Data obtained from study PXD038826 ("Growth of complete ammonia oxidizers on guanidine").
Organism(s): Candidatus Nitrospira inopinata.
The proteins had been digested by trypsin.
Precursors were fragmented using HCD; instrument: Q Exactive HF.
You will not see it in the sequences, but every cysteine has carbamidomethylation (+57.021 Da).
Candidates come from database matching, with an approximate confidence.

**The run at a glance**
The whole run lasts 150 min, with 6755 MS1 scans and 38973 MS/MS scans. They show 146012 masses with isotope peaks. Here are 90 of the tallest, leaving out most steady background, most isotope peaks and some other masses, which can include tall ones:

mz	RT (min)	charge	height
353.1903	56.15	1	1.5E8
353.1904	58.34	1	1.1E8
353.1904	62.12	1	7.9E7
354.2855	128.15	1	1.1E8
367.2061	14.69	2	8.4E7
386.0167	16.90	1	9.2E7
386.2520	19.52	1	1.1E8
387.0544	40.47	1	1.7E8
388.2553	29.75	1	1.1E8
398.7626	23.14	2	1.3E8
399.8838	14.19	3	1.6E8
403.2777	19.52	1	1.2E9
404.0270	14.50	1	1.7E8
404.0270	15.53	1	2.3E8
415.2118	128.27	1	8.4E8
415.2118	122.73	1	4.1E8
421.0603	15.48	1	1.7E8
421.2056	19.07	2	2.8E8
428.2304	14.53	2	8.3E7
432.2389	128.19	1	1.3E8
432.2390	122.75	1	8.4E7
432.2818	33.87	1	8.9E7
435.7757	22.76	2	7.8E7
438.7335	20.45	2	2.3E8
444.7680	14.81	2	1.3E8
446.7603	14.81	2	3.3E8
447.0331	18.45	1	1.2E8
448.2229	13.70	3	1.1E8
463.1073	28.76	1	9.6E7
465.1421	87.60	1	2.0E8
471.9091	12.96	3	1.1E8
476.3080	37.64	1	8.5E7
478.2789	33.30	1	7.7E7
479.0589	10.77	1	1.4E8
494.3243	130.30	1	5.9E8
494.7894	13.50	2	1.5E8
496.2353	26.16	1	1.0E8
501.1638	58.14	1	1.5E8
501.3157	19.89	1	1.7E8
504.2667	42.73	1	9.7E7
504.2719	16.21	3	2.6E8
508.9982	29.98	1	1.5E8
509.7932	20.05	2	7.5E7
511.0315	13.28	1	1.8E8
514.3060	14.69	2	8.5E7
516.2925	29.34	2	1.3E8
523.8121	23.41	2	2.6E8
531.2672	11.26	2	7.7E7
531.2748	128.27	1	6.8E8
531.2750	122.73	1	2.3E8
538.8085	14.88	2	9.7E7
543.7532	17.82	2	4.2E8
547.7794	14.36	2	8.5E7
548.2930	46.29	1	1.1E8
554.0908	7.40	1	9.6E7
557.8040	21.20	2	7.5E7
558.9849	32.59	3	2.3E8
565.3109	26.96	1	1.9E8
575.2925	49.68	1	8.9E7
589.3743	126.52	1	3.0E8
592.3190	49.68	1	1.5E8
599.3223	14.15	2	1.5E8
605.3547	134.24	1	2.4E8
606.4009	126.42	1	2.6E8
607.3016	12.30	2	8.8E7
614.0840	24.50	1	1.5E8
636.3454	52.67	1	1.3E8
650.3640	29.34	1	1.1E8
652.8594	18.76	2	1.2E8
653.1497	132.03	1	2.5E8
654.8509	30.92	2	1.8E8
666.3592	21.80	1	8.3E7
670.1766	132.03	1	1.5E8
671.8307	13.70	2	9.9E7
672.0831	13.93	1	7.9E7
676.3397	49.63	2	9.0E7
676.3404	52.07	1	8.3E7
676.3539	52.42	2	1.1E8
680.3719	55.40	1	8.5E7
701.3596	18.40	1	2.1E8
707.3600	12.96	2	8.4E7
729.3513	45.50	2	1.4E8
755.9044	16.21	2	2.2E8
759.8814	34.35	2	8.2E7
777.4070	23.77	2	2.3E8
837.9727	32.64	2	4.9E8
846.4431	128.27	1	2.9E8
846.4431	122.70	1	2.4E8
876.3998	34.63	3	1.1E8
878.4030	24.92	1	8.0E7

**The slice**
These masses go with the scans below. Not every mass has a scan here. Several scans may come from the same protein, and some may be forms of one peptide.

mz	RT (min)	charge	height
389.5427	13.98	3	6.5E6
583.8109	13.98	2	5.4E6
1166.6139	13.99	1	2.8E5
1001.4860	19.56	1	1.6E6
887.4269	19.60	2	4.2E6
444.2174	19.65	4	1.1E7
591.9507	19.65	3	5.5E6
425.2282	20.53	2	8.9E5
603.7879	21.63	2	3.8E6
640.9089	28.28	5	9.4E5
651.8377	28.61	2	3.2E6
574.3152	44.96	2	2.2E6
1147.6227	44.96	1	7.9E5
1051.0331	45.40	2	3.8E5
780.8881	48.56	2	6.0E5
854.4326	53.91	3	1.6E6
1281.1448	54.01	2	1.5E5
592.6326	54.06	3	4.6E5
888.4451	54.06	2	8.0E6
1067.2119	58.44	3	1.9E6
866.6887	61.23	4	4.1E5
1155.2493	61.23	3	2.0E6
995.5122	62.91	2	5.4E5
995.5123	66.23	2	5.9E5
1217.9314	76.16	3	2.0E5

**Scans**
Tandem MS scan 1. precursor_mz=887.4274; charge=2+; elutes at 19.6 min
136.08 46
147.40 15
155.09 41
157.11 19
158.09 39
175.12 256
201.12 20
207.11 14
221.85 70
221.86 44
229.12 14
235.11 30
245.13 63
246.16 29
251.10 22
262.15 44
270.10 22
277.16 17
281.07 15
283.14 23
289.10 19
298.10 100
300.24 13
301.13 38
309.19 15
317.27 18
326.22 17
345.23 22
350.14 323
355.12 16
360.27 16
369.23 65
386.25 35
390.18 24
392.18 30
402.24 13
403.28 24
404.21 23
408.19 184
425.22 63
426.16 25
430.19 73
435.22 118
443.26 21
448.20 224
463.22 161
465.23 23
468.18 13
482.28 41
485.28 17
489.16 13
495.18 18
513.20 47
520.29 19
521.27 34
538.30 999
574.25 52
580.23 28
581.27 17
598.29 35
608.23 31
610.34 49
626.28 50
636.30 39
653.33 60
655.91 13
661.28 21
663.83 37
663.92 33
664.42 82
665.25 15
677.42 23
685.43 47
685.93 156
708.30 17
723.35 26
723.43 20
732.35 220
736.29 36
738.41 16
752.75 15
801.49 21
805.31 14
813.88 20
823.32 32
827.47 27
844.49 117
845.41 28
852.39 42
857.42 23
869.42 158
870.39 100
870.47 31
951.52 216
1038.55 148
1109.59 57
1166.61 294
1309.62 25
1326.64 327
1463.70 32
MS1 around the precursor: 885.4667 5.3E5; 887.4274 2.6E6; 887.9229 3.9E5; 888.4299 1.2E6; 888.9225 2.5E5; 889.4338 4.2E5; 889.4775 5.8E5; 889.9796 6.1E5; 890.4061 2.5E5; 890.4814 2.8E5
Sequence: FYHCGASPMIQHVAR
Confidence: 0.90
Source protein: Copper-containing nitrite reductase (nirK, A0A0S4KZR4, Candidatus Nitrospira)
Ions assigned: immonium Y 136.08; y(1)-18 157.11; y(1)-17 158.09; y(1) 175.12; y(2) 246.16; a(2) 283.14; internal-CGA 289.10; y(3) 345.23; internal-HCG 355.12; internal-HCGA 426.16; b(3)-18 430.19; b(3) 448.20; y(4) 482.28; a(4) 580.23; b(4) 608.23; y(5) 610.34; y(12)(2+) 663.83; b(5) 665.25; a(6) 708.30; y(13)-18(2+) 723.35; y(6) 723.43; y(13)(2+) 732.35; b(6) 736.29; b(7)-18 805.31; y(14)(2+) 813.88; b(7) 823.32; y(8) 951.52; y(9) 1038.55; y(10) 1109.59; y(11) 1166.61; y(12)-17 1309.62; y(12) 1326.64; y(13) 1463.70

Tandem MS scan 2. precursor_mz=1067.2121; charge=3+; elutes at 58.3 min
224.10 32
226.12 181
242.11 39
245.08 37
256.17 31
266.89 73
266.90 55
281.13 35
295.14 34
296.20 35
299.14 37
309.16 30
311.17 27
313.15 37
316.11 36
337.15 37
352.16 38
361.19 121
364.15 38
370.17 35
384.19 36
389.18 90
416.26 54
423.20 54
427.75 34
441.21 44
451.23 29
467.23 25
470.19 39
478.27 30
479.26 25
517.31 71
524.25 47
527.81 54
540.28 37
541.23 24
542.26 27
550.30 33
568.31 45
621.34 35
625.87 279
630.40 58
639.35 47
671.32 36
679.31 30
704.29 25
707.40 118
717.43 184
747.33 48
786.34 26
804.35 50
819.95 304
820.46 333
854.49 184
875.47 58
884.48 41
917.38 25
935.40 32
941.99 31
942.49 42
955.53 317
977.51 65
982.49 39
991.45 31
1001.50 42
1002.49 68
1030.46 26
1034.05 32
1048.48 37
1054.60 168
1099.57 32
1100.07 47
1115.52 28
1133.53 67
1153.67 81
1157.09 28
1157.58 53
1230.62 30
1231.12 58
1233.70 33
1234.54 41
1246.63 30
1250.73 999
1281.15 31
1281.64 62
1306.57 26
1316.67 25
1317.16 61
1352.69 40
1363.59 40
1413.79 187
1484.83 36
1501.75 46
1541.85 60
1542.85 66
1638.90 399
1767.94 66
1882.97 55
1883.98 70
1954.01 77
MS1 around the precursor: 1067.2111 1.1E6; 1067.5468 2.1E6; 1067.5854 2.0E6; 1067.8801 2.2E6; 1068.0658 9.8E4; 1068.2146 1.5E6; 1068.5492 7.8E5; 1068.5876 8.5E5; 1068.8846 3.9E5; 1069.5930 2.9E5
Sequence: VVGPGSAATFDMIADEPGAYPVVTHSLTGALR
Confidence: 0.99
Source protein: Copper-containing nitrite reductase (nirK, A0A0S4KZR4, Candidatus Nitrospira)
Ions assigned: internal-PGS-18 224.10; internal-PGA 226.12; internal-PGS 242.11; internal-DE 245.08; b(3) 256.17; internal-PVV 296.20; internal-GPGS 299.14; internal-VGPG 311.17; internal-PGSA 313.15; internal-ADE 316.11; internal-TFD 364.15; internal-PGSAA 384.19; internal-PGAY 389.18; y(4) 416.26; y(8)(2+) 427.75; y(9)(2+) 478.27; b(6)-18 479.26; y(5) 517.31; y(10)(2+) 527.81; b(7)-18 550.30; b(7) 568.31; b(8)-18 621.34; y(12)(2+) 625.87; y(6) 630.40; b(8) 639.35; y(13)(2+) 707.40; y(7) 717.43; y(16)(2+) 819.95; y(16)(2+)+i 820.46; y(8) 854.49; y(17)-18(2+) 875.47; y(17)(2+) 884.48; y(18)(2+) 941.99; y(18)(2+)+i 942.49; y(9) 955.53; y(19)(2+) 977.51; b(11) 1002.49; y(20)(2+) 1034.05; y(10) 1054.60; y(21)(2+) 1099.57; y(21)(2+)+i 1100.07; b(12)-18 1115.52; b(12) 1133.53; y(11) 1153.67; y(22)(2+) 1157.09; y(22)(2+)+i 1157.58; y(23)(2+) 1230.62; y(23)(2+)+i 1231.12; y(12)-17 1233.70; b(13) 1246.63; y(12) 1250.73; y(24)(2+) 1281.15; y(24)(2+)+i 1281.64; y(25)(2+) 1316.67; y(25)(2+)+i 1317.16; y(13) 1413.79; y(14) 1484.83; y(15) 1541.85; y(15)+i 1542.85; y(16) 1638.90; y(17) 1767.94; y(18) 1882.97; y(18)+i 1883.98; y(19) 1954.01

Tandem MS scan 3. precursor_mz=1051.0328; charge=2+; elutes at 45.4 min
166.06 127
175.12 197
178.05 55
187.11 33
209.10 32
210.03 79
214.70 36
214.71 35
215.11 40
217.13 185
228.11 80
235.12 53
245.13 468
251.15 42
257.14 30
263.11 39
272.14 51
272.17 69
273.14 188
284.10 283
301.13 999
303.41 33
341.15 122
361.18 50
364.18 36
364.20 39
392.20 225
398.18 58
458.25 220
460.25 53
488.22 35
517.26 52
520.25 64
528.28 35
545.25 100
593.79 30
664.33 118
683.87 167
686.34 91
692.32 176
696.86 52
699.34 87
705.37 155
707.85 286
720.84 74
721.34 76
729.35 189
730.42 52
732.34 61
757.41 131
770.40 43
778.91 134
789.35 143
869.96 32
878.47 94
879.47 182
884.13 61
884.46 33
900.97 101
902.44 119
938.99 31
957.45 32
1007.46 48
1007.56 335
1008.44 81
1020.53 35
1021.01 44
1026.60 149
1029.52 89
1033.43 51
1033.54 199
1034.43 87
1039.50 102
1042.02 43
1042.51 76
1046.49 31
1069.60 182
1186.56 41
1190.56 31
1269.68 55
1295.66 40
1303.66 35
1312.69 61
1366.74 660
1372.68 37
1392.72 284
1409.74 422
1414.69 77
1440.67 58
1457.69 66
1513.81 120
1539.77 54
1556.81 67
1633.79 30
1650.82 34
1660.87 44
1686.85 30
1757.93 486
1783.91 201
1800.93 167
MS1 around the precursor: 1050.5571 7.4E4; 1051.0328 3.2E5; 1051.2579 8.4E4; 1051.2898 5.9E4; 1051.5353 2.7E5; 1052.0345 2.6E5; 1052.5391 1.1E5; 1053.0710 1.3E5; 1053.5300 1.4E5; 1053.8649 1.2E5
Sequence: YHPFFPGGEPLEVK(+43.01)VGER
Confidence: 0.40
Source protein: Copper-containing nitrite reductase (nirK, A0A0S4KZR4, Candidatus Nitrospira), if the peptide is right
Ions assigned: y(1) 175.12; a(2) 273.14; b(2) 301.13; internal-PGGE 341.15; y(3) 361.18; internal-PFF 392.20; b(3) 398.18; y(4) 460.25; a(4) 517.26; b(4) 545.25; a(5) 664.33; b(5) 692.32; y(13)-17(2+) 696.86; y(13)(2+) 705.37; y(6) 730.42; y(14)-17(2+) 770.40; y(14)(2+) 778.91; y(16)(2+) 900.97; precursor-18(2+) 1042.02; precursor-17(2+) 1042.51; y(9) 1069.60; y(12)-17 1295.66; y(12) 1312.69; y(13)-17 1392.72; y(13) 1409.74; y(14)-17 1539.77; y(14) 1556.81; y(15)-17 1686.85; y(16)-17 1783.91; y(16) 1800.93

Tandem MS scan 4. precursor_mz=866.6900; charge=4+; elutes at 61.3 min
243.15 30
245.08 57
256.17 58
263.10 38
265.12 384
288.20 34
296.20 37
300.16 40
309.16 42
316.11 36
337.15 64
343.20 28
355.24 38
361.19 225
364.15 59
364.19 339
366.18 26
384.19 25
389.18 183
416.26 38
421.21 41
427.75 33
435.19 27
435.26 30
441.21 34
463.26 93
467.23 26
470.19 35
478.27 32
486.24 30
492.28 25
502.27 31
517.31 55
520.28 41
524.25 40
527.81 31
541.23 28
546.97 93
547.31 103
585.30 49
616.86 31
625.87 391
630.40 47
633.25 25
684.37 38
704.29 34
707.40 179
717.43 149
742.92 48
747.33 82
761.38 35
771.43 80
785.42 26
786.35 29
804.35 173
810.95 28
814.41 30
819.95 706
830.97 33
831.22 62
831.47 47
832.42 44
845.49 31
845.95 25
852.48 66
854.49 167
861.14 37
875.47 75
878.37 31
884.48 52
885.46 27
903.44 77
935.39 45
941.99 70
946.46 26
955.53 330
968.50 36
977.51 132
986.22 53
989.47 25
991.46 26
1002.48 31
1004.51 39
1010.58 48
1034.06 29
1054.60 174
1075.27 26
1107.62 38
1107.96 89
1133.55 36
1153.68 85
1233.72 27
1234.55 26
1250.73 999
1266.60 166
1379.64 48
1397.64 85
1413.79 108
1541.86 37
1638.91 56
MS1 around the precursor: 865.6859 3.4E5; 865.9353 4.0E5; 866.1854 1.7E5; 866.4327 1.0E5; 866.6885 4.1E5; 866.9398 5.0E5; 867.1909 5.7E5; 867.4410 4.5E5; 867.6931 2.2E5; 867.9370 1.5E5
Relative to scan 2, the neutral mass is about 264.12 Da heavier. The peaks in common include scan 2's y(13)(2+), y(15), y(16), y(16)(2+), y(17)(2+), y(18)(2+), y(19)(2+) and y(20)(2+). Moved by the same mass: that scan's b(3) to 520.28 (b(5) here), b(7) to 832.42 (b(9) here), b(11) to 1266.60 (b(13) here), b(12) to 1397.64 (b(14) here).
Sequence: TYVVGPGSAATFDMIADEPGAYPVVTHSLTGALR
Confidence: 0.99
Source protein: Copper-containing nitrite reductase (nirK, A0A0S4KZR4, Candidatus Nitrospira)
Ions assigned: internal-DE 245.08; internal-VVG 256.17; internal-FD 263.10; b(2) 265.12; y(2) 288.20; internal-PVV 296.20; internal-IAD 300.16; internal-ADE 316.11; internal-LTGA 343.20; internal-TFD 364.15; b(3) 364.19; internal-PGSAA 384.19; internal-PGAY 389.18; y(4) 416.26; y(8)(2+) 427.75; internal-ATFD 435.19; a(4) 435.26; b(4) 463.26; y(9)(2+) 478.27; internal-PGAYP 486.24; a(5) 492.28; b(5)-18 502.27; y(5) 517.31; b(5) 520.28; y(10)(2+) 527.81; y(16)(3+) 546.97; y(16)(3+)+i 547.31; internal-PGAYPV 585.30; y(12)-18(2+) 616.86; y(12)(2+) 625.87; y(6) 630.40; y(13)(2+) 707.40; y(7) 717.43; y(14)(2+) 742.92; b(8) 761.38; y(15)(2+) 771.43; y(16)-18(2+) 810.95; b(9)-18 814.41; y(16)(2+) 819.95; b(9) 832.42; y(8) 854.49; y(17)-18(2+) 875.47; y(17)(2+) 884.48; y(18)(2+) 941.99; y(9) 955.53; y(19)-18(2+) 968.50; y(19)(2+) 977.51; b(11) 1004.51; y(20)(2+) 1034.06; y(10) 1054.60; y(11) 1153.68; y(12) 1250.73; b(13) 1266.60; b(14)-18 1379.64; b(14) 1397.64; y(13) 1413.79; y(15) 1541.86; y(16) 1638.91

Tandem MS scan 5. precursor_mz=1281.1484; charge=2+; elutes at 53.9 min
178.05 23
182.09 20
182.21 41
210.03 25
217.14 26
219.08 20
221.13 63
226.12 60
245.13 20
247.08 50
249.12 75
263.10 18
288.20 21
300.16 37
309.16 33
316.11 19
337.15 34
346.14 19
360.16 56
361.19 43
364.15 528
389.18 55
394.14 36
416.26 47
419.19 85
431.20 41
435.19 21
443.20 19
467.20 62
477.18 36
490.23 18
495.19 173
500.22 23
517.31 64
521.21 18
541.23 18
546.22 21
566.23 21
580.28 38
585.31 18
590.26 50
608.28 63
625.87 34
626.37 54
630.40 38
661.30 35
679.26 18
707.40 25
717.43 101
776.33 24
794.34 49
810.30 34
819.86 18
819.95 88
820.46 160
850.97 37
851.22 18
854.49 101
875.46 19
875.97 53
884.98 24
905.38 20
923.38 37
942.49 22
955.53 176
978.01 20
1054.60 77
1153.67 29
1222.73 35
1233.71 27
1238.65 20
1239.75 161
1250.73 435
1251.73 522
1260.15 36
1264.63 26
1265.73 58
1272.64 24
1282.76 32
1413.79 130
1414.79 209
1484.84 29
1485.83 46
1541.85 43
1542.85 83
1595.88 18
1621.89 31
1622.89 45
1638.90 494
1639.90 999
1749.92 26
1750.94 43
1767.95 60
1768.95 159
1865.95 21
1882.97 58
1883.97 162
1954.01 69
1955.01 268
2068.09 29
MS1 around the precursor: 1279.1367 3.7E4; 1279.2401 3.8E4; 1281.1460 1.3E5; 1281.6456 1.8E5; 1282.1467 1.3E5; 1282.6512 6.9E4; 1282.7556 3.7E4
Relative to scan 2, the neutral mass is about 638.33 Da lighter. Shared peaks include that scan's y(13), y(13)(2+), y(15), y(16), y(16)(2+), y(17), y(18) and y(19). Shifted by that mass: scan 2's b(11) to 364.15 (b(3) here), b(12) to 495.19 (b(4) here).
Sequence: TFDMIADEPGAYPVVTHSLTGALR
Confidence: 0.99
Source protein: Copper-containing nitrite reductase (nirK, A0A0S4KZR4, Candidatus Nitrospira)
Ions assigned: internal-MI-28 217.14; internal-DM-28 219.08; a(2) 221.13; internal-PGA 226.12; internal-MI 245.13; internal-DM 247.08; b(2) 249.12; internal-FD 263.10; y(2) 288.20; internal-IAD 300.16; internal-ADE 316.11; b(3)-18 346.14; internal-DMI 360.16; b(3) 364.15; internal-PGAY 389.18; internal-FDM 394.14; y(4) 416.26; internal-DMIA 431.20; a(4) 467.20; b(4)-18 477.18; b(4) 495.19; y(5) 517.31; a(5) 580.28; internal-PGAYPV 585.31; b(5)-18 590.26; b(5) 608.28; y(12)(2+) 625.87; y(6) 630.40; b(6)-18 661.30; y(13)(2+) 707.40; y(7) 717.43; b(7)-18 776.33; b(7) 794.34; y(16)(2+) 819.95; y(16)(2+)+i 820.46; y(8) 854.49; y(17)-18(2+) 875.46; b(8)-18 905.38; b(8) 923.38; y(9) 955.53; y(10) 1054.60; y(11) 1153.67; y(12) 1250.73; y(12)+i 1251.73; precursor-17(2+) 1272.64; y(13) 1413.79; y(13)+i 1414.79; y(15) 1541.85; y(16)-17 1621.89; y(16)-17+i 1622.89; y(16) 1638.90; y(17)-18 1749.92; y(17) 1767.95; y(18)-17 1865.95; y(18) 1882.97; y(19) 1954.01

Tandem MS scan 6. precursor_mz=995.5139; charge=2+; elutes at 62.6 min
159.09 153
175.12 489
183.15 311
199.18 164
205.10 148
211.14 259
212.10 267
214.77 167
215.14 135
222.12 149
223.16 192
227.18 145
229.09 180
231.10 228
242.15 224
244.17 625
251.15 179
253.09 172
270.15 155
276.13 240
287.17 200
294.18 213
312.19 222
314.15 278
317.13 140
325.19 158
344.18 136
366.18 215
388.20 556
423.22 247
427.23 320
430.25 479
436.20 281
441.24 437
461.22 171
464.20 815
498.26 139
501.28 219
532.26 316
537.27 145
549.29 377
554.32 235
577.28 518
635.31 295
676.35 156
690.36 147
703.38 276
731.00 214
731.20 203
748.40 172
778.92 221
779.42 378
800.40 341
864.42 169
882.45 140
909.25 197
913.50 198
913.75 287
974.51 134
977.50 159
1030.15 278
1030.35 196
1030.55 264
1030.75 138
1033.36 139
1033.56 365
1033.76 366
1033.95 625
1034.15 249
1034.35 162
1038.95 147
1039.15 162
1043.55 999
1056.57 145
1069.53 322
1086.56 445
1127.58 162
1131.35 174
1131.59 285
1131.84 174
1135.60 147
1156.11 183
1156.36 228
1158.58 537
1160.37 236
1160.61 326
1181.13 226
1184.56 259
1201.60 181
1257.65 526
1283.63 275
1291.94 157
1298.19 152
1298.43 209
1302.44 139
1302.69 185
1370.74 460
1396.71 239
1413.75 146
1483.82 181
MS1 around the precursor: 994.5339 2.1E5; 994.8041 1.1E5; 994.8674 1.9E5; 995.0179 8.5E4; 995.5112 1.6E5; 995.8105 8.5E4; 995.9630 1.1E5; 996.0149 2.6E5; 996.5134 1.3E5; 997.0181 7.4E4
Sequence: GMFGAIIVDPK(+43.01)DSSVWPK
Confidence: 0.40
Source protein: Copper-containing nitrite reductase (nirK, A0A0S4KZR4, Candidatus Nitrospira), if the peptide is right
Ions assigned: immonium W 159.09; internal-GAI 242.15; y(2) 244.17; internal-FGA 276.13; y(3) 430.25; a(5) 436.20; b(5) 464.20; a(6) 549.29; b(6) 577.28; b(12)-18(2+) 635.31; b(7) 690.36; y(6) 703.38; y(7)-18 800.40; y(9)-17 1069.53; y(9) 1086.56; y(10)-17 1184.56; y(10) 1201.60; y(11)-17 1283.63; y(12)-17 1396.71; y(12) 1413.75

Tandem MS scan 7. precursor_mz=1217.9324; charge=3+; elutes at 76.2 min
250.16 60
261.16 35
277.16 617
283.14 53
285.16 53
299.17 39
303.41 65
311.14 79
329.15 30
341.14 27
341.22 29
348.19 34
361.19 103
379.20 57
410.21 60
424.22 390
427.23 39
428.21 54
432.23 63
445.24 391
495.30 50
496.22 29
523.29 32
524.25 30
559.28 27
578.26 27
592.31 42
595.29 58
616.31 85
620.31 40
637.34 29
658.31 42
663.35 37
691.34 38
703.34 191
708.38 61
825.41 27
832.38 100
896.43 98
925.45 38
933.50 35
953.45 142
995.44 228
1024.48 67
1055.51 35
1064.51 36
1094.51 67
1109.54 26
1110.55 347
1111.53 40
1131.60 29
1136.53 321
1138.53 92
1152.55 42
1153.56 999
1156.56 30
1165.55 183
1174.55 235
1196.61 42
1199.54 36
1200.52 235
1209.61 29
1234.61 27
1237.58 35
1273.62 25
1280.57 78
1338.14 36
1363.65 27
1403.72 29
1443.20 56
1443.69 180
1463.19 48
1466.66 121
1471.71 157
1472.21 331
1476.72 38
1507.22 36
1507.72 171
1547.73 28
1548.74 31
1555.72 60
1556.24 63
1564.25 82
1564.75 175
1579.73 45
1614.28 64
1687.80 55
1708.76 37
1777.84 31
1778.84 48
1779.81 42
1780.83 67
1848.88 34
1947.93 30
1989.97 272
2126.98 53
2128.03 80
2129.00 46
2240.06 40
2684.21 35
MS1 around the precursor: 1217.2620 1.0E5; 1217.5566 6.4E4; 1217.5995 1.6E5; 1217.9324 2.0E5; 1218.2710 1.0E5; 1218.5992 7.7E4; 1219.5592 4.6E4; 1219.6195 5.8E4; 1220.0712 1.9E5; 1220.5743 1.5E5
Sequence: IYFVNAGPNEFSALHPIAEIWDAVYESGNPSNK as its M+2 isotope
Confidence: 0.85
Not ruled out: IYFVNAGPN(+0.98)EFSALHPIAEIWDAVYESGNPSNK as its M+1 isotope (0.10)
Deamidation and a 13C precursor both add about 1 Da.
Source protein: Copper-containing nitrite reductase (nirK, A0A0S4KZR4, Candidatus Nitrospira)
Ions assigned (top candidate): y(2) 261.16; b(2) 277.16; internal-YF-28 283.14; internal-VNA 285.16; internal-YF 311.14; internal-PNE 341.14; y(3) 348.19; internal-FVN 361.19; internal-YFV 410.21; b(3) 424.22; y(4)-18 427.23; y(4)-17 428.21; internal-FVNA 432.23; y(4) 445.24; a(4) 495.30; b(4) 523.29; internal-YFVN 524.25; y(5) 559.28; y(6) 616.31; b(5)-17 620.31; b(5) 637.34; b(6)-17 691.34; y(7) 703.34; b(6) 708.38; y(8) 832.38; y(9) 995.44; y(19)-17(2+) 1055.51; y(10) 1094.51; y(20)-18(2+) 1111.53; y(11) 1165.55; b(11)-18 1234.61; y(12) 1280.57; y(26)(2+) 1443.20; y(26)(2+)+i 1443.69; y(27)-17(2+) 1463.19; y(13) 1466.66; y(27)(2+) 1471.71; y(27)(2+)+i 1472.21; y(28)(2+) 1507.22; y(28)(2+)+i 1507.72; y(29)-17(2+) 1555.72; y(29)(2+) 1564.25; y(29)(2+)+i 1564.75; y(14) 1579.73; y(15) 1708.76; y(16) 1779.81; y(18) 1989.97; y(19) 2126.98; y(20) 2240.06

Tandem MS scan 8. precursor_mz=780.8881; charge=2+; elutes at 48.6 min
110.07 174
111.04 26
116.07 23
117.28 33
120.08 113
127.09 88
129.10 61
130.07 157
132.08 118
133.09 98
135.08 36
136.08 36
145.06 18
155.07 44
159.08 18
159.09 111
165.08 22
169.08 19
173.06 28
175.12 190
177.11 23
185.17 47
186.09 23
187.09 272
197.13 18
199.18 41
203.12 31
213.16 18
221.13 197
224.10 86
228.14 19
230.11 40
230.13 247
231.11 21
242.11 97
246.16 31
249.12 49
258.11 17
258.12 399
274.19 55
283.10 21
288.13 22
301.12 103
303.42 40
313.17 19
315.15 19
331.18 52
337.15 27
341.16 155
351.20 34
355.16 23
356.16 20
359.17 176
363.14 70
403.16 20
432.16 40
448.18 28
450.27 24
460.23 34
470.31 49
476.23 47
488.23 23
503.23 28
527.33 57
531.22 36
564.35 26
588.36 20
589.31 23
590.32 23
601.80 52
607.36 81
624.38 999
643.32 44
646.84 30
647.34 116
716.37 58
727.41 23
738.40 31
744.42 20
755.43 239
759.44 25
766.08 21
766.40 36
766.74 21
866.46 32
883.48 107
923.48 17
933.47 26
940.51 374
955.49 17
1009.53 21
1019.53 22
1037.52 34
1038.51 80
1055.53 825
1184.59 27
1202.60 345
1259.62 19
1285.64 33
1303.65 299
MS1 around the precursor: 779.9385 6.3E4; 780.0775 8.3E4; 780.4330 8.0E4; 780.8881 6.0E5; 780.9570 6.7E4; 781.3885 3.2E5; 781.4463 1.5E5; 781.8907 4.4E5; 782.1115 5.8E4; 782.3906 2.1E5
Sequence: AWTFN(+0.98)GQMPGPVVR
Confidence: 0.99
Source protein: Copper-containing nitrite reductase (nirK, A0A0S4KZR4, Candidatus Nitrospira)
Ions assigned: immonium F 120.08; internal-N(+0.98)G-28 145.06; immonium W 159.09; internal-N(+0.98)G 173.06; y(1) 175.12; internal-GQ 186.09; internal-PV 197.13; internal-TF-28 221.13; a(2) 230.13; internal-TF-18 231.11; internal-TF 249.12; b(2) 258.12; y(2) 274.19; internal-WT 288.13; internal-N(+0.98)GQ 301.12; a(3) 331.18; b(3)-18 341.16; internal-PGPV 351.20; b(3) 359.17; internal-N(+0.98)GQM 432.16; internal-FN(+0.98)GQ 448.18; internal-PGPVV 450.27; y(4) 470.31; b(4)-18 488.23; y(5) 527.33; y(11)(2+) 601.80; y(6)-17 607.36; y(6) 624.38; y(12)-18(2+) 643.32; y(7)-17 738.40; y(7) 755.43; y(8)-17 866.46; y(8) 883.48; y(9)-17 923.48; y(9) 940.51; y(10)-17 1038.51; y(10) 1055.53; y(11) 1202.60; y(12)-18 1285.64; y(12) 1303.65

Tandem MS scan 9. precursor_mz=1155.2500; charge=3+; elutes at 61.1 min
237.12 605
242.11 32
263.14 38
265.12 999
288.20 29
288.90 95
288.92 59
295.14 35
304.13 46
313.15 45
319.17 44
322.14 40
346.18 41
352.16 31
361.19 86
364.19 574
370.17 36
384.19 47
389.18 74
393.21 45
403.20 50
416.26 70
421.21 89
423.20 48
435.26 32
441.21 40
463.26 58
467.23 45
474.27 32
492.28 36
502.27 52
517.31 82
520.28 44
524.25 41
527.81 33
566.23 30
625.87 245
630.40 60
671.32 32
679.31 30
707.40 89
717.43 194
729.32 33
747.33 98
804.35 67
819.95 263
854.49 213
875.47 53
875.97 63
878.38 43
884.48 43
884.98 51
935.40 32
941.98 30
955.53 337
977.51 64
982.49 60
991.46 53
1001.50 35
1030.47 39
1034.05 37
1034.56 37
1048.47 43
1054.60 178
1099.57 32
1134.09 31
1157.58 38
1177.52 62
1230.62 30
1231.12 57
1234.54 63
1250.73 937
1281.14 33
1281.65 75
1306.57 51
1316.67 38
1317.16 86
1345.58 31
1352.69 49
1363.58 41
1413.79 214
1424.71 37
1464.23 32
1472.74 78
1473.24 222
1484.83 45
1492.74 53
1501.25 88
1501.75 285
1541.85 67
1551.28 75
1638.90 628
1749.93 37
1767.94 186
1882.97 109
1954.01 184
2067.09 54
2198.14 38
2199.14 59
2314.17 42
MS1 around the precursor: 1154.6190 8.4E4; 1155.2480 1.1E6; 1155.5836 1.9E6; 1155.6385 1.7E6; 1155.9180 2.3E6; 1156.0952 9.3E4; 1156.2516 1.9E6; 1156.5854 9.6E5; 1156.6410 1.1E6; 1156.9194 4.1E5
Same neutral mass as scan 4, in a different charge state and at about the same time. Recurring here: that scan's y(13)(2+), y(15), y(16), y(16)(2+), y(17)(2+), y(18)(2+), y(19)(2+) and y(20)(2+).
Sequence: TYVVGPGSAATFDMIADEPGAYPVVTHSLTGALR
Confidence: 0.99
Source protein: Copper-containing nitrite reductase (nirK, A0A0S4KZR4, Candidatus Nitrospira)
Ions assigned: a(2) 237.12; internal-PGS 242.11; internal-YV 263.14; b(2) 265.12; y(2) 288.20; internal-PGSA 313.15; b(3)-18 346.18; b(3) 364.19; internal-PGSAA 384.19; internal-PGAY 389.18; y(4) 416.26; a(4) 435.26; b(4) 463.26; a(5) 492.28; b(5)-18 502.27; y(5) 517.31; b(5) 520.28; y(10)(2+) 527.81; y(12)(2+) 625.87; y(6) 630.40; y(13)(2+) 707.40; y(7) 717.43; y(16)(2+) 819.95; y(8) 854.49; y(17)-18(2+) 875.47; y(17)-18(2+)+i 875.97; y(17)(2+) 884.48; y(17)(2+)+i 884.98; y(18)(2+) 941.98; y(9) 955.53; y(19)(2+) 977.51; y(20)(2+) 1034.05; y(10) 1054.60; y(21)(2+) 1099.57; y(23)(2+) 1230.62; y(23)(2+)+i 1231.12; y(12) 1250.73; y(24)(2+) 1281.14; y(24)(2+)+i 1281.65; y(25)(2+) 1316.67; y(25)(2+)+i 1317.16; y(13) 1413.79; y(29)-17(2+) 1464.23; y(29)(2+) 1472.74; y(29)(2+)+i 1473.24; y(14) 1484.83; y(30)-17(2+) 1492.74; y(30)(2+) 1501.25; y(30)(2+)+i 1501.75; y(15) 1541.85; y(16) 1638.90; y(17)-18 1749.93; y(17) 1767.94; y(18) 1882.97; y(19) 1954.01; y(20) 2067.09; y(21) 2198.14; y(21)+i 2199.14

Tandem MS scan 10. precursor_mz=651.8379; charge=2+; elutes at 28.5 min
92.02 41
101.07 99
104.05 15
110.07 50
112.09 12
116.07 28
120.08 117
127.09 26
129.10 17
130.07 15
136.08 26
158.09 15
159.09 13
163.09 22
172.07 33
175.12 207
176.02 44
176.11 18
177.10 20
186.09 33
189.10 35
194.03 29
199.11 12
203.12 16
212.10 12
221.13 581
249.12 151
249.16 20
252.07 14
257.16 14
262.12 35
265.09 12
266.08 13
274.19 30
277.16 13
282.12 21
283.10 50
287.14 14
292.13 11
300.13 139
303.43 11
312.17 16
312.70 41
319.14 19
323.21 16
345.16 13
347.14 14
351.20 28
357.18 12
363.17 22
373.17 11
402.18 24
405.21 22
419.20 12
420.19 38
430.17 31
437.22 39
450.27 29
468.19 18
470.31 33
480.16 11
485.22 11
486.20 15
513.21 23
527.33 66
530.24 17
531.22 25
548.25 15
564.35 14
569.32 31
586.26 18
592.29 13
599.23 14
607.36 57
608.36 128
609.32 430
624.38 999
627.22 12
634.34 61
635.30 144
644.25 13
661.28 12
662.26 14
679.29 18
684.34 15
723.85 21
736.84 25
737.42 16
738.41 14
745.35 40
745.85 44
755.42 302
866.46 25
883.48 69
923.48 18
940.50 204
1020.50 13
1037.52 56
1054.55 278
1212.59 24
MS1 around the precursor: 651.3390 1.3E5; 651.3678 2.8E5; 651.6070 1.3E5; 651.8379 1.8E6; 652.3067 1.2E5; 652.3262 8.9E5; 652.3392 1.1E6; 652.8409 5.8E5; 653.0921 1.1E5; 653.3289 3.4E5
Relative to scan 8, this peptide measures about 258.10 Da lighter. The peaks in common include scan 8's y(1), y(2), y(4), y(5), y(6), y(7), y(8) and y(9).
Sequence: TFNGQMPGPVVR
Confidence: 0.99
Source protein: Copper-containing nitrite reductase (nirK, A0A0S4KZR4, Candidatus Nitrospira)
Ions assigned: immonium Q 101.07; immonium M 104.05; immonium R-17 112.09; immonium F 120.08; y(1)-17 158.09; internal-NG 172.07; y(1) 175.12; internal-GQ 186.09; a(2) 221.13; b(2) 249.12; y(2)-17 257.16; internal-FN 262.12; y(2) 274.19; internal-NGQ 300.13; y(6)(2+) 312.70; internal-FNG 319.14; b(3)-18 345.16; internal-PGPV 351.20; b(3) 363.17; b(4)-18 402.18; b(4) 420.19; internal-PGPVV 450.27; y(4) 470.31; y(5) 527.33; b(5)-18 530.24; b(5)-17 531.22; b(5) 548.25; y(6)-17 607.36; y(6) 624.38; b(6)-18 661.28; b(6)-17 662.26; b(6) 679.29; y(7)-17 738.41; y(7) 755.42; y(8)-17 866.46; y(8) 883.48; y(9)-17 923.48; y(9) 940.50; y(10)-17 1037.52; y(10) 1054.55

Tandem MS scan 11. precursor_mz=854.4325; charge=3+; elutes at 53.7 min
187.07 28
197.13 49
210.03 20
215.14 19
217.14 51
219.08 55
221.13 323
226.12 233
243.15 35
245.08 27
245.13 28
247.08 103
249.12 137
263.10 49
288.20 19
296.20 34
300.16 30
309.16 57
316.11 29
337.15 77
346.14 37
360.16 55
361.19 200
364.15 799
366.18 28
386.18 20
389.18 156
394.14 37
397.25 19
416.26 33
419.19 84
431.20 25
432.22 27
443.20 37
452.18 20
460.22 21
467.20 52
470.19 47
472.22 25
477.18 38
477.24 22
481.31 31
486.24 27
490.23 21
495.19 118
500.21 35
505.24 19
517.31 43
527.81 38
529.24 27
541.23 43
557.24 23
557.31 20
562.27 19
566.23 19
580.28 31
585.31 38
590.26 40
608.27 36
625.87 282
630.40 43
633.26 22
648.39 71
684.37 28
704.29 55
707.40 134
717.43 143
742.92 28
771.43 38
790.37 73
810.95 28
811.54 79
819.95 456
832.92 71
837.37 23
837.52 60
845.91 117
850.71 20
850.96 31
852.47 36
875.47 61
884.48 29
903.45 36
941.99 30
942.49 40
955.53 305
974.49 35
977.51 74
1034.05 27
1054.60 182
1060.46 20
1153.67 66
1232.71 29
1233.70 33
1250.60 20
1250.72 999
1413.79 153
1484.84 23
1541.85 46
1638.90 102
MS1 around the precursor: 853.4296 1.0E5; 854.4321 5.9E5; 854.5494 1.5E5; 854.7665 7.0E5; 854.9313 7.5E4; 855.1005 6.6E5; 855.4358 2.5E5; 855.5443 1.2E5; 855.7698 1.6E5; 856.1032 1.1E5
The same neutral mass as scan 5, in a different charge state and at about the same time. Recurring here: that scan's y(11), y(12), y(12)(2+), y(13), y(13)(2+), y(15), y(16) and y(16)(2+).
Sequence: TFDMIADEPGAYPVVTHSLTGALR
Confidence: 0.99
Source protein: Copper-containing nitrite reductase (nirK, A0A0S4KZR4, Candidatus Nitrospira)
Ions assigned: internal-AD 187.07; internal-PV 197.13; internal-LT 215.14; internal-MI-28 217.14; internal-DM-28 219.08; a(2) 221.13; internal-PGA 226.12; internal-DE 245.08; internal-MI 245.13; internal-DM 247.08; b(2) 249.12; internal-FD 263.10; y(2) 288.20; internal-PVV 296.20; internal-IAD 300.16; internal-ADE 316.11; b(3)-18 346.14; internal-DMI 360.16; b(3) 364.15; internal-PGAY 389.18; internal-FDM 394.14; internal-PVVT 397.25; y(4) 416.26; internal-DMIA 431.20; a(4) 467.20; b(4)-18 477.18; internal-PGAYP 486.24; b(4) 495.19; y(5) 517.31; y(10)(2+) 527.81; a(5) 580.28; internal-PGAYPV 585.31; b(5)-18 590.26; b(5) 608.27; y(12)(2+) 625.87; y(6) 630.40; y(13)(2+) 707.40; y(7) 717.43; y(14)(2+) 742.92; y(15)(2+) 771.43; y(16)-18(2+) 810.95; y(16)(2+) 819.95; y(17)-18(2+) 875.47; y(17)(2+) 884.48; y(18)(2+) 941.99; y(18)(2+)+i 942.49; y(9) 955.53; y(19)(2+) 977.51; y(20)(2+) 1034.05; y(10) 1054.60; y(11) 1153.67; y(12)-18 1232.71; y(12)-17 1233.70; y(12) 1250.72; y(13) 1413.79; y(14) 1484.84; y(15) 1541.85; y(16) 1638.90

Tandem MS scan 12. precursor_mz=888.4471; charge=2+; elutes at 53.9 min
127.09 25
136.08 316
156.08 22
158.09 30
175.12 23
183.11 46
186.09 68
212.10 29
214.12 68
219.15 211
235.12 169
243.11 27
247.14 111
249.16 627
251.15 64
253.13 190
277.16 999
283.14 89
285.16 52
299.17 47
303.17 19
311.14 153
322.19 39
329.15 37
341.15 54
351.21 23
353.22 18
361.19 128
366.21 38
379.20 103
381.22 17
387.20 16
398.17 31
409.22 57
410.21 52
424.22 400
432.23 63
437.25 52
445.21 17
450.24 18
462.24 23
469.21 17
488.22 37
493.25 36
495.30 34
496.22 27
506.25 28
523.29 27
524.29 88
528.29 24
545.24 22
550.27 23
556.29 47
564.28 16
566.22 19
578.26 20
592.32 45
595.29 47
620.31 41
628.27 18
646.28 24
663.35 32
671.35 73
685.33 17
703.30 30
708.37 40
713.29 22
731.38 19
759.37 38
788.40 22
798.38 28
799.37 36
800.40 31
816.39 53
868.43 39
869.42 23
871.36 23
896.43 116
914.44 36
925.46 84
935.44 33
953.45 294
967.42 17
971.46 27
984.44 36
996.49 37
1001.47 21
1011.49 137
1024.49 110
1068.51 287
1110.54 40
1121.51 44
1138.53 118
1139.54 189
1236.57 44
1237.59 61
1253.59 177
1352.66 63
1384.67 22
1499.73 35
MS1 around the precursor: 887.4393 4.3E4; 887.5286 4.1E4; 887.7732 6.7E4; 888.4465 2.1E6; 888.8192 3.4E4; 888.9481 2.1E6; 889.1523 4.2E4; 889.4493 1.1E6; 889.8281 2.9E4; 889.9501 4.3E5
Sequence: IYFVNAGPNEFSALHP
Confidence: 0.99
Source protein: Copper-containing nitrite reductase (nirK, A0A0S4KZR4, Candidatus Nitrospira)
Ions assigned: immonium Y 136.08; internal-NA-28 158.09; internal-NA 186.09; internal-PN 212.10; internal-VN 214.12; internal-FV-28 219.15; y(2)-18 235.12; internal-NAG 243.11; internal-FV 247.14; a(2) 249.16; internal-LH 251.15; y(2) 253.13; b(2) 277.16; internal-YF-28 283.14; internal-VNA 285.16; internal-YF 311.14; internal-ALH 322.19; internal-PNE 341.15; internal-FVN 361.19; y(3) 366.21; internal-GPNE 398.17; internal-SALH 409.22; internal-YFV 410.21; b(3) 424.22; internal-FVNA 432.23; y(4) 437.25; internal-PNEF 488.22; a(4) 495.30; y(9)(2+) 506.25; b(4) 523.29; y(5) 524.29; b(5)-17 620.31; internal-PNEFSA 646.28; y(6) 671.35; b(6) 708.37; y(7) 800.40; y(8)-18 896.43; y(8) 914.44; y(9) 1011.49; y(10) 1068.51; y(11) 1139.54; y(12)-17 1236.57; y(12) 1253.59; y(13) 1352.66; y(14) 1499.73

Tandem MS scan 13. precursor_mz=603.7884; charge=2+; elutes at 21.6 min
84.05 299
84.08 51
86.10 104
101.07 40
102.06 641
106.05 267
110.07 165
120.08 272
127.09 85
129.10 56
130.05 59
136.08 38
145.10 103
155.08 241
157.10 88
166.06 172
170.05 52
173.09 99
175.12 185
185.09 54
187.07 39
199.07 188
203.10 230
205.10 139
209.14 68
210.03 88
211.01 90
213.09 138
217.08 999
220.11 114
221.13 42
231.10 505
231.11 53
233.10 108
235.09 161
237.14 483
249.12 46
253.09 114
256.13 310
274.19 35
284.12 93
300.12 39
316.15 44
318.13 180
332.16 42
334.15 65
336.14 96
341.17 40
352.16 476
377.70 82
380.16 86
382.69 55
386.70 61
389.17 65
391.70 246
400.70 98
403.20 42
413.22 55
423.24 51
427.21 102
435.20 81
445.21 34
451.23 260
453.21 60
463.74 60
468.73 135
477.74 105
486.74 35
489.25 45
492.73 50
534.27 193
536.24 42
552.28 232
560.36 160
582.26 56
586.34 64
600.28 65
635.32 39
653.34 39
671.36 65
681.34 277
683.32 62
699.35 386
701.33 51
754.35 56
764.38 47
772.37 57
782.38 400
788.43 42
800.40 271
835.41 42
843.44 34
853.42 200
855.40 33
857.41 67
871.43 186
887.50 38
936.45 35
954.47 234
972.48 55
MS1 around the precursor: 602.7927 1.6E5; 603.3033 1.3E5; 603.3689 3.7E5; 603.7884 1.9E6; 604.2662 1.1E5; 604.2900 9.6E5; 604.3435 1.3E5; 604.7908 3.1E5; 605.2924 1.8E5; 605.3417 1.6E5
Sequence: VHDVTFTATES
Confidence: 0.99
Source protein: Copper-containing nitrite reductase (nirK, A0A0S4KZR4, Candidatus Nitrospira)
Ions assigned: immonium E-18 84.05; immonium E 102.06; y(1) 106.05; immonium H 110.07; immonium F 120.08; internal-TA-28 145.10; internal-TA-18 155.08; internal-TA 173.09; internal-TE-28 203.10; a(2) 209.14; internal-TE-18 213.09; y(2)-18 217.08; internal-TF-28 221.13; internal-TE 231.10; internal-TF-18 231.11; y(2) 235.09; b(2) 237.14; internal-TF 249.12; internal-HD 253.09; internal-DVT 316.15; y(3)-18 318.13; b(3)-18 334.15; y(3) 336.14; b(6)-18(2+) 341.17; b(3) 352.16; y(4)-18 389.17; b(7)-18(2+) 391.70; b(7)(2+) 400.70; a(4) 423.24; b(8)-18(2+) 427.21; b(4) 451.23; internal-HDVT 453.21; b(9)-18(2+) 477.74; b(9)(2+) 486.74; b(5)-18 534.27; b(5) 552.28; a(6) 671.36; b(6)-18 681.34; b(6) 699.35; b(7)-18 782.38; b(7) 800.40; a(8) 843.44; b(8)-18 853.42; b(8) 871.43; b(9)-18 954.47; b(9) 972.48

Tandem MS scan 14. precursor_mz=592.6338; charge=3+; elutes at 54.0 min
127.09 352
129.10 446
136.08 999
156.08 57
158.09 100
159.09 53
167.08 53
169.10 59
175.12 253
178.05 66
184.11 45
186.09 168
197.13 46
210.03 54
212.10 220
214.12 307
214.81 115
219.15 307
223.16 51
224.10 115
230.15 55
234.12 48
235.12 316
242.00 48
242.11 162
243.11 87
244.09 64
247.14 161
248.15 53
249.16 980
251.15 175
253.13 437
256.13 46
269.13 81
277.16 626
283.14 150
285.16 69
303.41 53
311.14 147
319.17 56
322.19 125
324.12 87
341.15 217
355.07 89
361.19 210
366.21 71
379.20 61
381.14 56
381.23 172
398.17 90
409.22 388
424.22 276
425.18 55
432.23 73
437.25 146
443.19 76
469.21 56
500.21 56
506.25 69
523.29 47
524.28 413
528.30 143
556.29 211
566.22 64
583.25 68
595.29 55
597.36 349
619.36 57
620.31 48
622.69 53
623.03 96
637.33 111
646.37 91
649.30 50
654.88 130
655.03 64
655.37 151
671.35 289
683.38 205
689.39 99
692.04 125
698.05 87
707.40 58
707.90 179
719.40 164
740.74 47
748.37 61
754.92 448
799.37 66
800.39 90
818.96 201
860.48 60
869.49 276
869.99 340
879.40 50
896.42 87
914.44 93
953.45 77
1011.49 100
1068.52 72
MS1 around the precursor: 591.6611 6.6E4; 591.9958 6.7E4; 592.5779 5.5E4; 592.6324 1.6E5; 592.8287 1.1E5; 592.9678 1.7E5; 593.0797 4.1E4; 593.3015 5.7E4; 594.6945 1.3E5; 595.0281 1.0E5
The same neutral mass as scan 12, at another charge and at about the same time. The peaks in common include scan 12's y(4), y(5), y(6), y(7), y(8), y(9), y(9)(2+) and y(10).
Sequence: IYFVNAGPNEFSALHP
Confidence: 0.99
Source protein: Copper-containing nitrite reductase (nirK, A0A0S4KZR4, Candidatus Nitrospira)
Ions assigned: immonium Y 136.08; y(2)-18 235.12; internal-NAG 243.11; a(2) 249.16; y(2) 253.13; internal-GPN 269.13; b(2) 277.16; internal-VNA 285.16; internal-ALH 322.19; internal-PNE 341.15; internal-FVN 361.19; y(3) 366.21; internal-GPNE 398.17; internal-SALH 409.22; b(3) 424.22; internal-FVNA 432.23; y(4) 437.25; y(9)(2+) 506.25; b(4) 523.29; y(5) 524.28; b(5)-17 620.31; b(5) 637.33; y(6) 671.35; b(7)-17 748.37; y(7) 800.39; y(8)-18 896.42; y(8) 914.44; y(9) 1011.49; y(10) 1068.52

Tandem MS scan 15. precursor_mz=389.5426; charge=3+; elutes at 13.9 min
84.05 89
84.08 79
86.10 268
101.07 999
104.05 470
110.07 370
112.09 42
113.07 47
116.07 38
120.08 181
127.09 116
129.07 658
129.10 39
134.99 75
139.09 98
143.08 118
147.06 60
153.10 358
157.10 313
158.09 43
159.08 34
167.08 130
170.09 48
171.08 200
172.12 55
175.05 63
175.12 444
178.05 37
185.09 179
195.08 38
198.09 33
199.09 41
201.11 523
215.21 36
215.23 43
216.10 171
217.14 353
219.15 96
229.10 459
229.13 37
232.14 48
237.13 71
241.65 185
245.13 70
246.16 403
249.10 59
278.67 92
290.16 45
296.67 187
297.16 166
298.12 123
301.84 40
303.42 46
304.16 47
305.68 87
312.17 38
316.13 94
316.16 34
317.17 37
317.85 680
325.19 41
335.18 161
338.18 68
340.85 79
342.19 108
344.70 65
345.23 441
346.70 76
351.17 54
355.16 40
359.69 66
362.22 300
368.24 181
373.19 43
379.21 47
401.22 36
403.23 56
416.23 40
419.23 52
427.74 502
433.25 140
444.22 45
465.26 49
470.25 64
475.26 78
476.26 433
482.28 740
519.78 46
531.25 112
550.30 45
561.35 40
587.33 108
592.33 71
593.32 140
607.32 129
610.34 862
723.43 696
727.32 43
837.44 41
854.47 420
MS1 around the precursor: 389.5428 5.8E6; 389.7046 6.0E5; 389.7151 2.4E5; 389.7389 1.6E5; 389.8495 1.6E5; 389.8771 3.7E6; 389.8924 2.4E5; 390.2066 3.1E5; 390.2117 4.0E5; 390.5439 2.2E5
Against scan 1, this peptide measures about 607.23 Da lighter. The peaks in common include that scan's y(1), y(2), y(3), y(4), y(5) and y(6).
Sequence: GASPMIQHVAR
Confidence: 0.99
Source protein: Copper-containing nitrite reductase (nirK, A0A0S4KZR4, Candidatus Nitrospira)
Ions assigned: immonium Q-17 84.05; immonium L/I 86.10; a(2) 101.07; immonium M 104.05; immonium H 110.07; immonium R-17 112.09; b(2) 129.07; internal-SP-28 157.10; y(1)-17 158.09; internal-AS 159.08; internal-SP-18 167.08; y(1) 175.12; internal-SP 185.09; b(3)-18 198.09; internal-PM-28 201.11; b(3) 216.10; internal-MI-28 217.14; internal-PM 229.10; y(2)-17 229.13; internal-HV 237.13; y(4)(2+) 241.65; internal-MI 245.13; y(2) 246.16; y(5)-17(2+) 297.16; internal-SPM-18 298.12; y(5)(2+) 305.68; internal-SPM 316.13; y(8)(3+) 317.85; internal-PMI 342.19; y(3) 345.23; y(6)(2+) 362.22; internal-MIQ 373.19; internal-IQH 379.21; y(7)-17(2+) 419.23; y(7)(2+) 427.74; y(4)-17 465.26; internal-PMIQ 470.25; y(8)(2+) 476.26; y(4) 482.28; y(9)(2+) 519.78; y(5)-17 593.32; y(5) 610.34; y(6) 723.43; y(7)-17 837.44; y(7) 854.47

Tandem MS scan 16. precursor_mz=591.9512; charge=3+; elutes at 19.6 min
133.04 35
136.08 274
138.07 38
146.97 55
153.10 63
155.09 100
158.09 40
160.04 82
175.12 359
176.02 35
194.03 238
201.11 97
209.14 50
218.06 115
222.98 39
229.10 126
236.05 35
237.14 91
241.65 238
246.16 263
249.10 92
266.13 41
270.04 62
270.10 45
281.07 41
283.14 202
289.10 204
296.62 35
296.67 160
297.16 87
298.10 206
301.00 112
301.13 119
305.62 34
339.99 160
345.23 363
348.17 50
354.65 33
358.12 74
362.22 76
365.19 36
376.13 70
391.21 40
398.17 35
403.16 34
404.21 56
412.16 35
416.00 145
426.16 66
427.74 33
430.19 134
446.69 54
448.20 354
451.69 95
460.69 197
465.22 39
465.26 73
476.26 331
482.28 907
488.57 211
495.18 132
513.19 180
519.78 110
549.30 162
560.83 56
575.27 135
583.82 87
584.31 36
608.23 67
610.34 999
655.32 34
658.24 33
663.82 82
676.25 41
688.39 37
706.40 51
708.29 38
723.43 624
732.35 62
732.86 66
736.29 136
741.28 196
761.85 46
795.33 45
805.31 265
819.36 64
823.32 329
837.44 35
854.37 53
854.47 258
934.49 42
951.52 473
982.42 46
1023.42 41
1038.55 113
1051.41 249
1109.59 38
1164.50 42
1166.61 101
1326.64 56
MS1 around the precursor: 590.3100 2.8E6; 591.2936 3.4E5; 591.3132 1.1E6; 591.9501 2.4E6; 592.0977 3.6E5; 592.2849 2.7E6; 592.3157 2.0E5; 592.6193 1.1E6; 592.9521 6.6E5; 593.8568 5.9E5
The same neutral mass as scan 1, at another charge and at about the same time. The peaks in common include scan 1's y(6), y(8), y(9), y(10), y(11), y(12), y(12)(2+) and y(13)(2+).
Sequence: FYHCGASPMIQHVAR
Confidence: 0.99
Source protein: Copper-containing nitrite reductase (nirK, A0A0S4KZR4, Candidatus Nitrospira)
Ions assigned: immonium C(cam) 133.04; immonium Y 136.08; y(1)-17 158.09; y(1) 175.12; internal-PM-28 201.11; internal-HV-28 209.14; internal-CG 218.06; internal-PM 229.10; internal-HV 237.14; y(4)(2+) 241.65; y(2) 246.16; internal-QH 266.13; internal-HC-28 270.10; a(2) 283.14; internal-CGA 289.10; y(5)-17(2+) 297.16; internal-HC 298.10; internal-YH 301.13; y(3) 345.23; y(6)(2+) 362.22; internal-QHV 365.19; internal-CGAS 376.13; b(7)-18(2+) 403.16; b(7)(2+) 412.16; internal-HCGA 426.16; y(7)(2+) 427.74; b(3)-18 430.19; b(3) 448.20; b(8)-18(2+) 451.69; b(8)(2+) 460.69; y(4)-17 465.26; y(8)(2+) 476.26; y(4) 482.28; y(13)(3+) 488.57; y(9)(2+) 519.78; b(4) 608.23; y(5) 610.34; y(12)-17(2+) 655.32; y(12)(2+) 663.82; y(6)-17 706.40; a(6) 708.29; y(6) 723.43; y(13)(2+) 732.35; y(13)(2+)+i 732.86; b(6) 736.29; a(7) 795.33; b(7)-18 805.31; b(7) 823.32; y(7)-17 837.44; y(7) 854.47; y(8)-17 934.49; y(8) 951.52; a(9) 1023.42; y(9) 1038.55; b(9) 1051.41; y(10) 1109.59; b(10) 1164.50; y(11) 1166.61; y(12) 1326.64

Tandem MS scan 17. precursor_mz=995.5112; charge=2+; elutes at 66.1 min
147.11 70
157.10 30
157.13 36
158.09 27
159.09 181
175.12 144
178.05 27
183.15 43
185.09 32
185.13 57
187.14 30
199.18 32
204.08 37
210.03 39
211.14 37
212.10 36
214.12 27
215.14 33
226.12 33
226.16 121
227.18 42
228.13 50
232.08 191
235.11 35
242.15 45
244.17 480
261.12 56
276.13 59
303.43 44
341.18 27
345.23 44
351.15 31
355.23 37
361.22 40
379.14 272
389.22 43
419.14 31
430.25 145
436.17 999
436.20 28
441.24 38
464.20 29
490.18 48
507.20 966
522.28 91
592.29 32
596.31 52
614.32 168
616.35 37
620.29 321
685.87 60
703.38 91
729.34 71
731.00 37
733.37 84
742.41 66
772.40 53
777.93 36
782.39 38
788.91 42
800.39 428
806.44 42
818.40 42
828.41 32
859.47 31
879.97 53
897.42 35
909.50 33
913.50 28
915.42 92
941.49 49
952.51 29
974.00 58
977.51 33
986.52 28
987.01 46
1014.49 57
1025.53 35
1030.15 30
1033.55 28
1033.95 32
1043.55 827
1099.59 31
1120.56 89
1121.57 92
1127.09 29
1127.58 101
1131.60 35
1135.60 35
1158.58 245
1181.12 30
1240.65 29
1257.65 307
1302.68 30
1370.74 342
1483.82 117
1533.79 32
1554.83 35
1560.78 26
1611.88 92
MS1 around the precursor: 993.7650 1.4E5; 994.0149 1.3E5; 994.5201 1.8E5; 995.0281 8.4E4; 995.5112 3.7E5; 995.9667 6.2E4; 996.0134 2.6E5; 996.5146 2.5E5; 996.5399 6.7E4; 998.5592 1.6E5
Sequence: (+43.01)-GMFGAIIVDPKDSSVWPK
Confidence: 0.90
Source protein: Copper-containing nitrite reductase (nirK, A0A0S4KZR4, Candidatus Nitrospira)
Ions assigned: y(1) 147.11; internal-AI-28 157.13; immonium W 159.09; internal-AI 185.13; internal-II-28 199.18; a(2) 204.08; y(2)-18 226.16; internal-II 227.18; b(2) 232.08; internal-GAI 242.15; y(2) 244.17; internal-FGA 276.13; internal-DPK 341.18; a(3) 351.15; internal-GAII 355.23; b(3) 379.14; internal-FGAI 389.22; y(3) 430.25; b(4) 436.17; b(5) 507.20; y(9)(2+) 522.28; a(6) 592.29; internal-PKDSSV 614.32; y(5) 616.35; b(6) 620.29; y(12)(2+) 685.87; y(6) 703.38; b(7) 733.37; y(13)(2+) 742.41; y(14)(2+) 777.93; y(7)-18 800.39; y(15)(2+) 806.44; y(7) 818.40; y(16)(2+) 879.97; y(9) 1043.55; y(10) 1158.58; y(11) 1257.65; y(12) 1370.74; y(13) 1483.82; b(15) 1560.78; y(15) 1611.88

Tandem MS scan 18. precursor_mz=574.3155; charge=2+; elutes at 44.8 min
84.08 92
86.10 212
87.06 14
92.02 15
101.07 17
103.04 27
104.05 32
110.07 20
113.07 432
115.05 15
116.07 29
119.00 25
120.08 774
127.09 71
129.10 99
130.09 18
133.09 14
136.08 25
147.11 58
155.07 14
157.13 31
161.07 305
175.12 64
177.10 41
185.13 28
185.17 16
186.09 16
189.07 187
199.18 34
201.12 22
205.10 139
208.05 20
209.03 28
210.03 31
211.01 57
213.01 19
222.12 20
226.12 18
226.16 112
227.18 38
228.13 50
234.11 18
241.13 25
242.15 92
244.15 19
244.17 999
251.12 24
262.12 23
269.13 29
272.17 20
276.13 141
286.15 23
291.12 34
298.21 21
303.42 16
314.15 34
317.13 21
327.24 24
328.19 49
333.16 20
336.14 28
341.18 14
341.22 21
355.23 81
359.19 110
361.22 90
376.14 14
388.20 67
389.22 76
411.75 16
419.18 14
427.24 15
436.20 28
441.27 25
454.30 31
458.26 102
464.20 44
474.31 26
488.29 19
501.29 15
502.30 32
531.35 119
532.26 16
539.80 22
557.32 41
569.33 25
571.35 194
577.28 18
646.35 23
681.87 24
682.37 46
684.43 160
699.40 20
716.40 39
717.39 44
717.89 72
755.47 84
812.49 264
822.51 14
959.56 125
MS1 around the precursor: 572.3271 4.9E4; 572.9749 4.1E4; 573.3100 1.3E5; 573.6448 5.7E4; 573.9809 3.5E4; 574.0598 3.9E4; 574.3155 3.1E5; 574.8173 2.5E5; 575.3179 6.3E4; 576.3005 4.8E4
Sequence: GMFGAIIVDPK
Confidence: 0.99
Source protein: Copper-containing nitrite reductase (nirK, A0A0S4KZR4, Candidatus Nitrospira)
Ions assigned: immonium K-17 84.08; immonium L/I 86.10; immonium M 104.05; immonium F 120.08; y(1)-18 129.10; y(1)-17 130.09; y(1) 147.11; internal-AI-28 157.13; a(2) 161.07; internal-FG-28 177.10; internal-AI 185.13; b(2) 189.07; internal-II-28 199.18; internal-FG 205.10; y(2)-18 226.16; internal-II 227.18; internal-GAI 242.15; y(2) 244.17; internal-FGA 276.13; internal-AII 298.21; internal-IVD 328.19; b(3) 336.14; y(3)-18 341.18; internal-GAII 355.23; y(3) 359.19; internal-FGAI 389.22; a(5) 436.20; internal-IIVD 441.27; y(4) 458.26; b(5) 464.20; y(5) 571.35; b(6) 577.28; y(6) 684.43; y(7) 755.47; y(8) 812.49; y(9) 959.56

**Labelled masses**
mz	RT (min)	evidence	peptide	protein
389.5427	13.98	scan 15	GASPMIQHVAR	nirK
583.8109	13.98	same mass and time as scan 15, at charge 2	GASPMIQHVAR	nirK
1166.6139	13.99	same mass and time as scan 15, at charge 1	GASPMIQHVAR	nirK
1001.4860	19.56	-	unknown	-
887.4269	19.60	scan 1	FYHCGASPMIQHVAR	nirK
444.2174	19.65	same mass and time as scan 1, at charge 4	FYHCGASPMIQHVAR	nirK
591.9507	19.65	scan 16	FYHCGASPMIQHVAR	nirK
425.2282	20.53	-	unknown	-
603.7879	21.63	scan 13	VHDVTFTATES	nirK
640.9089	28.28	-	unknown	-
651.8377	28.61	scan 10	TFNGQMPGPVVR	nirK
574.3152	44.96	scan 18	GMFGAIIVDPK	nirK
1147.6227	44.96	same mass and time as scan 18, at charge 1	GMFGAIIVDPK	nirK
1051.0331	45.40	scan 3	YHPFFPGGEPLEVK(+43.01)VGER (only a guess)	nirK, if the peptide is right
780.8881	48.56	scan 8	AWTFN(+0.98)GQMPGPVVR	nirK
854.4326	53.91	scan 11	TFDMIADEPGAYPVVTHSLTGALR	nirK
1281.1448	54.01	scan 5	TFDMIADEPGAYPVVTHSLTGALR	nirK
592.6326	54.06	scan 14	IYFVNAGPNEFSALHP	nirK
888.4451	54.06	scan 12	IYFVNAGPNEFSALHP	nirK
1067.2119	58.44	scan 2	VVGPGSAATFDMIADEPGAYPVVTHSLTGALR	nirK
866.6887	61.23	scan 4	TYVVGPGSAATFDMIADEPGAYPVVTHSLTGALR	nirK
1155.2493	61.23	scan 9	TYVVGPGSAATFDMIADEPGAYPVVTHSLTGALR	nirK
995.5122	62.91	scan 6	GMFGAIIVDPK(+43.01)DSSVWPK (only a guess)	nirK, if the peptide is right
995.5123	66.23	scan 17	(+43.01)-GMFGAIIVDPKDSSVWPK	nirK
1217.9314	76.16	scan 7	IYFVNAGPNEFSALHPIAEIWDAVYESGNPSNK as its M+2 isotope	nirK

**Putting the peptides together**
- Scans 1, 2, 4, 5, 7, 8, 9, 10, 11, 12, 13, 14, 15, 16, 17 and 18: 12 peptides of Copper-containing nitrite reductase (nirK, A0A0S4KZR4, Candidatus Nitrospira). These scans cover residues 33-43, 56-69, 128-160, 219-251 and 257-290 of its 317 residues. Scans 3 and 6 may belong here too.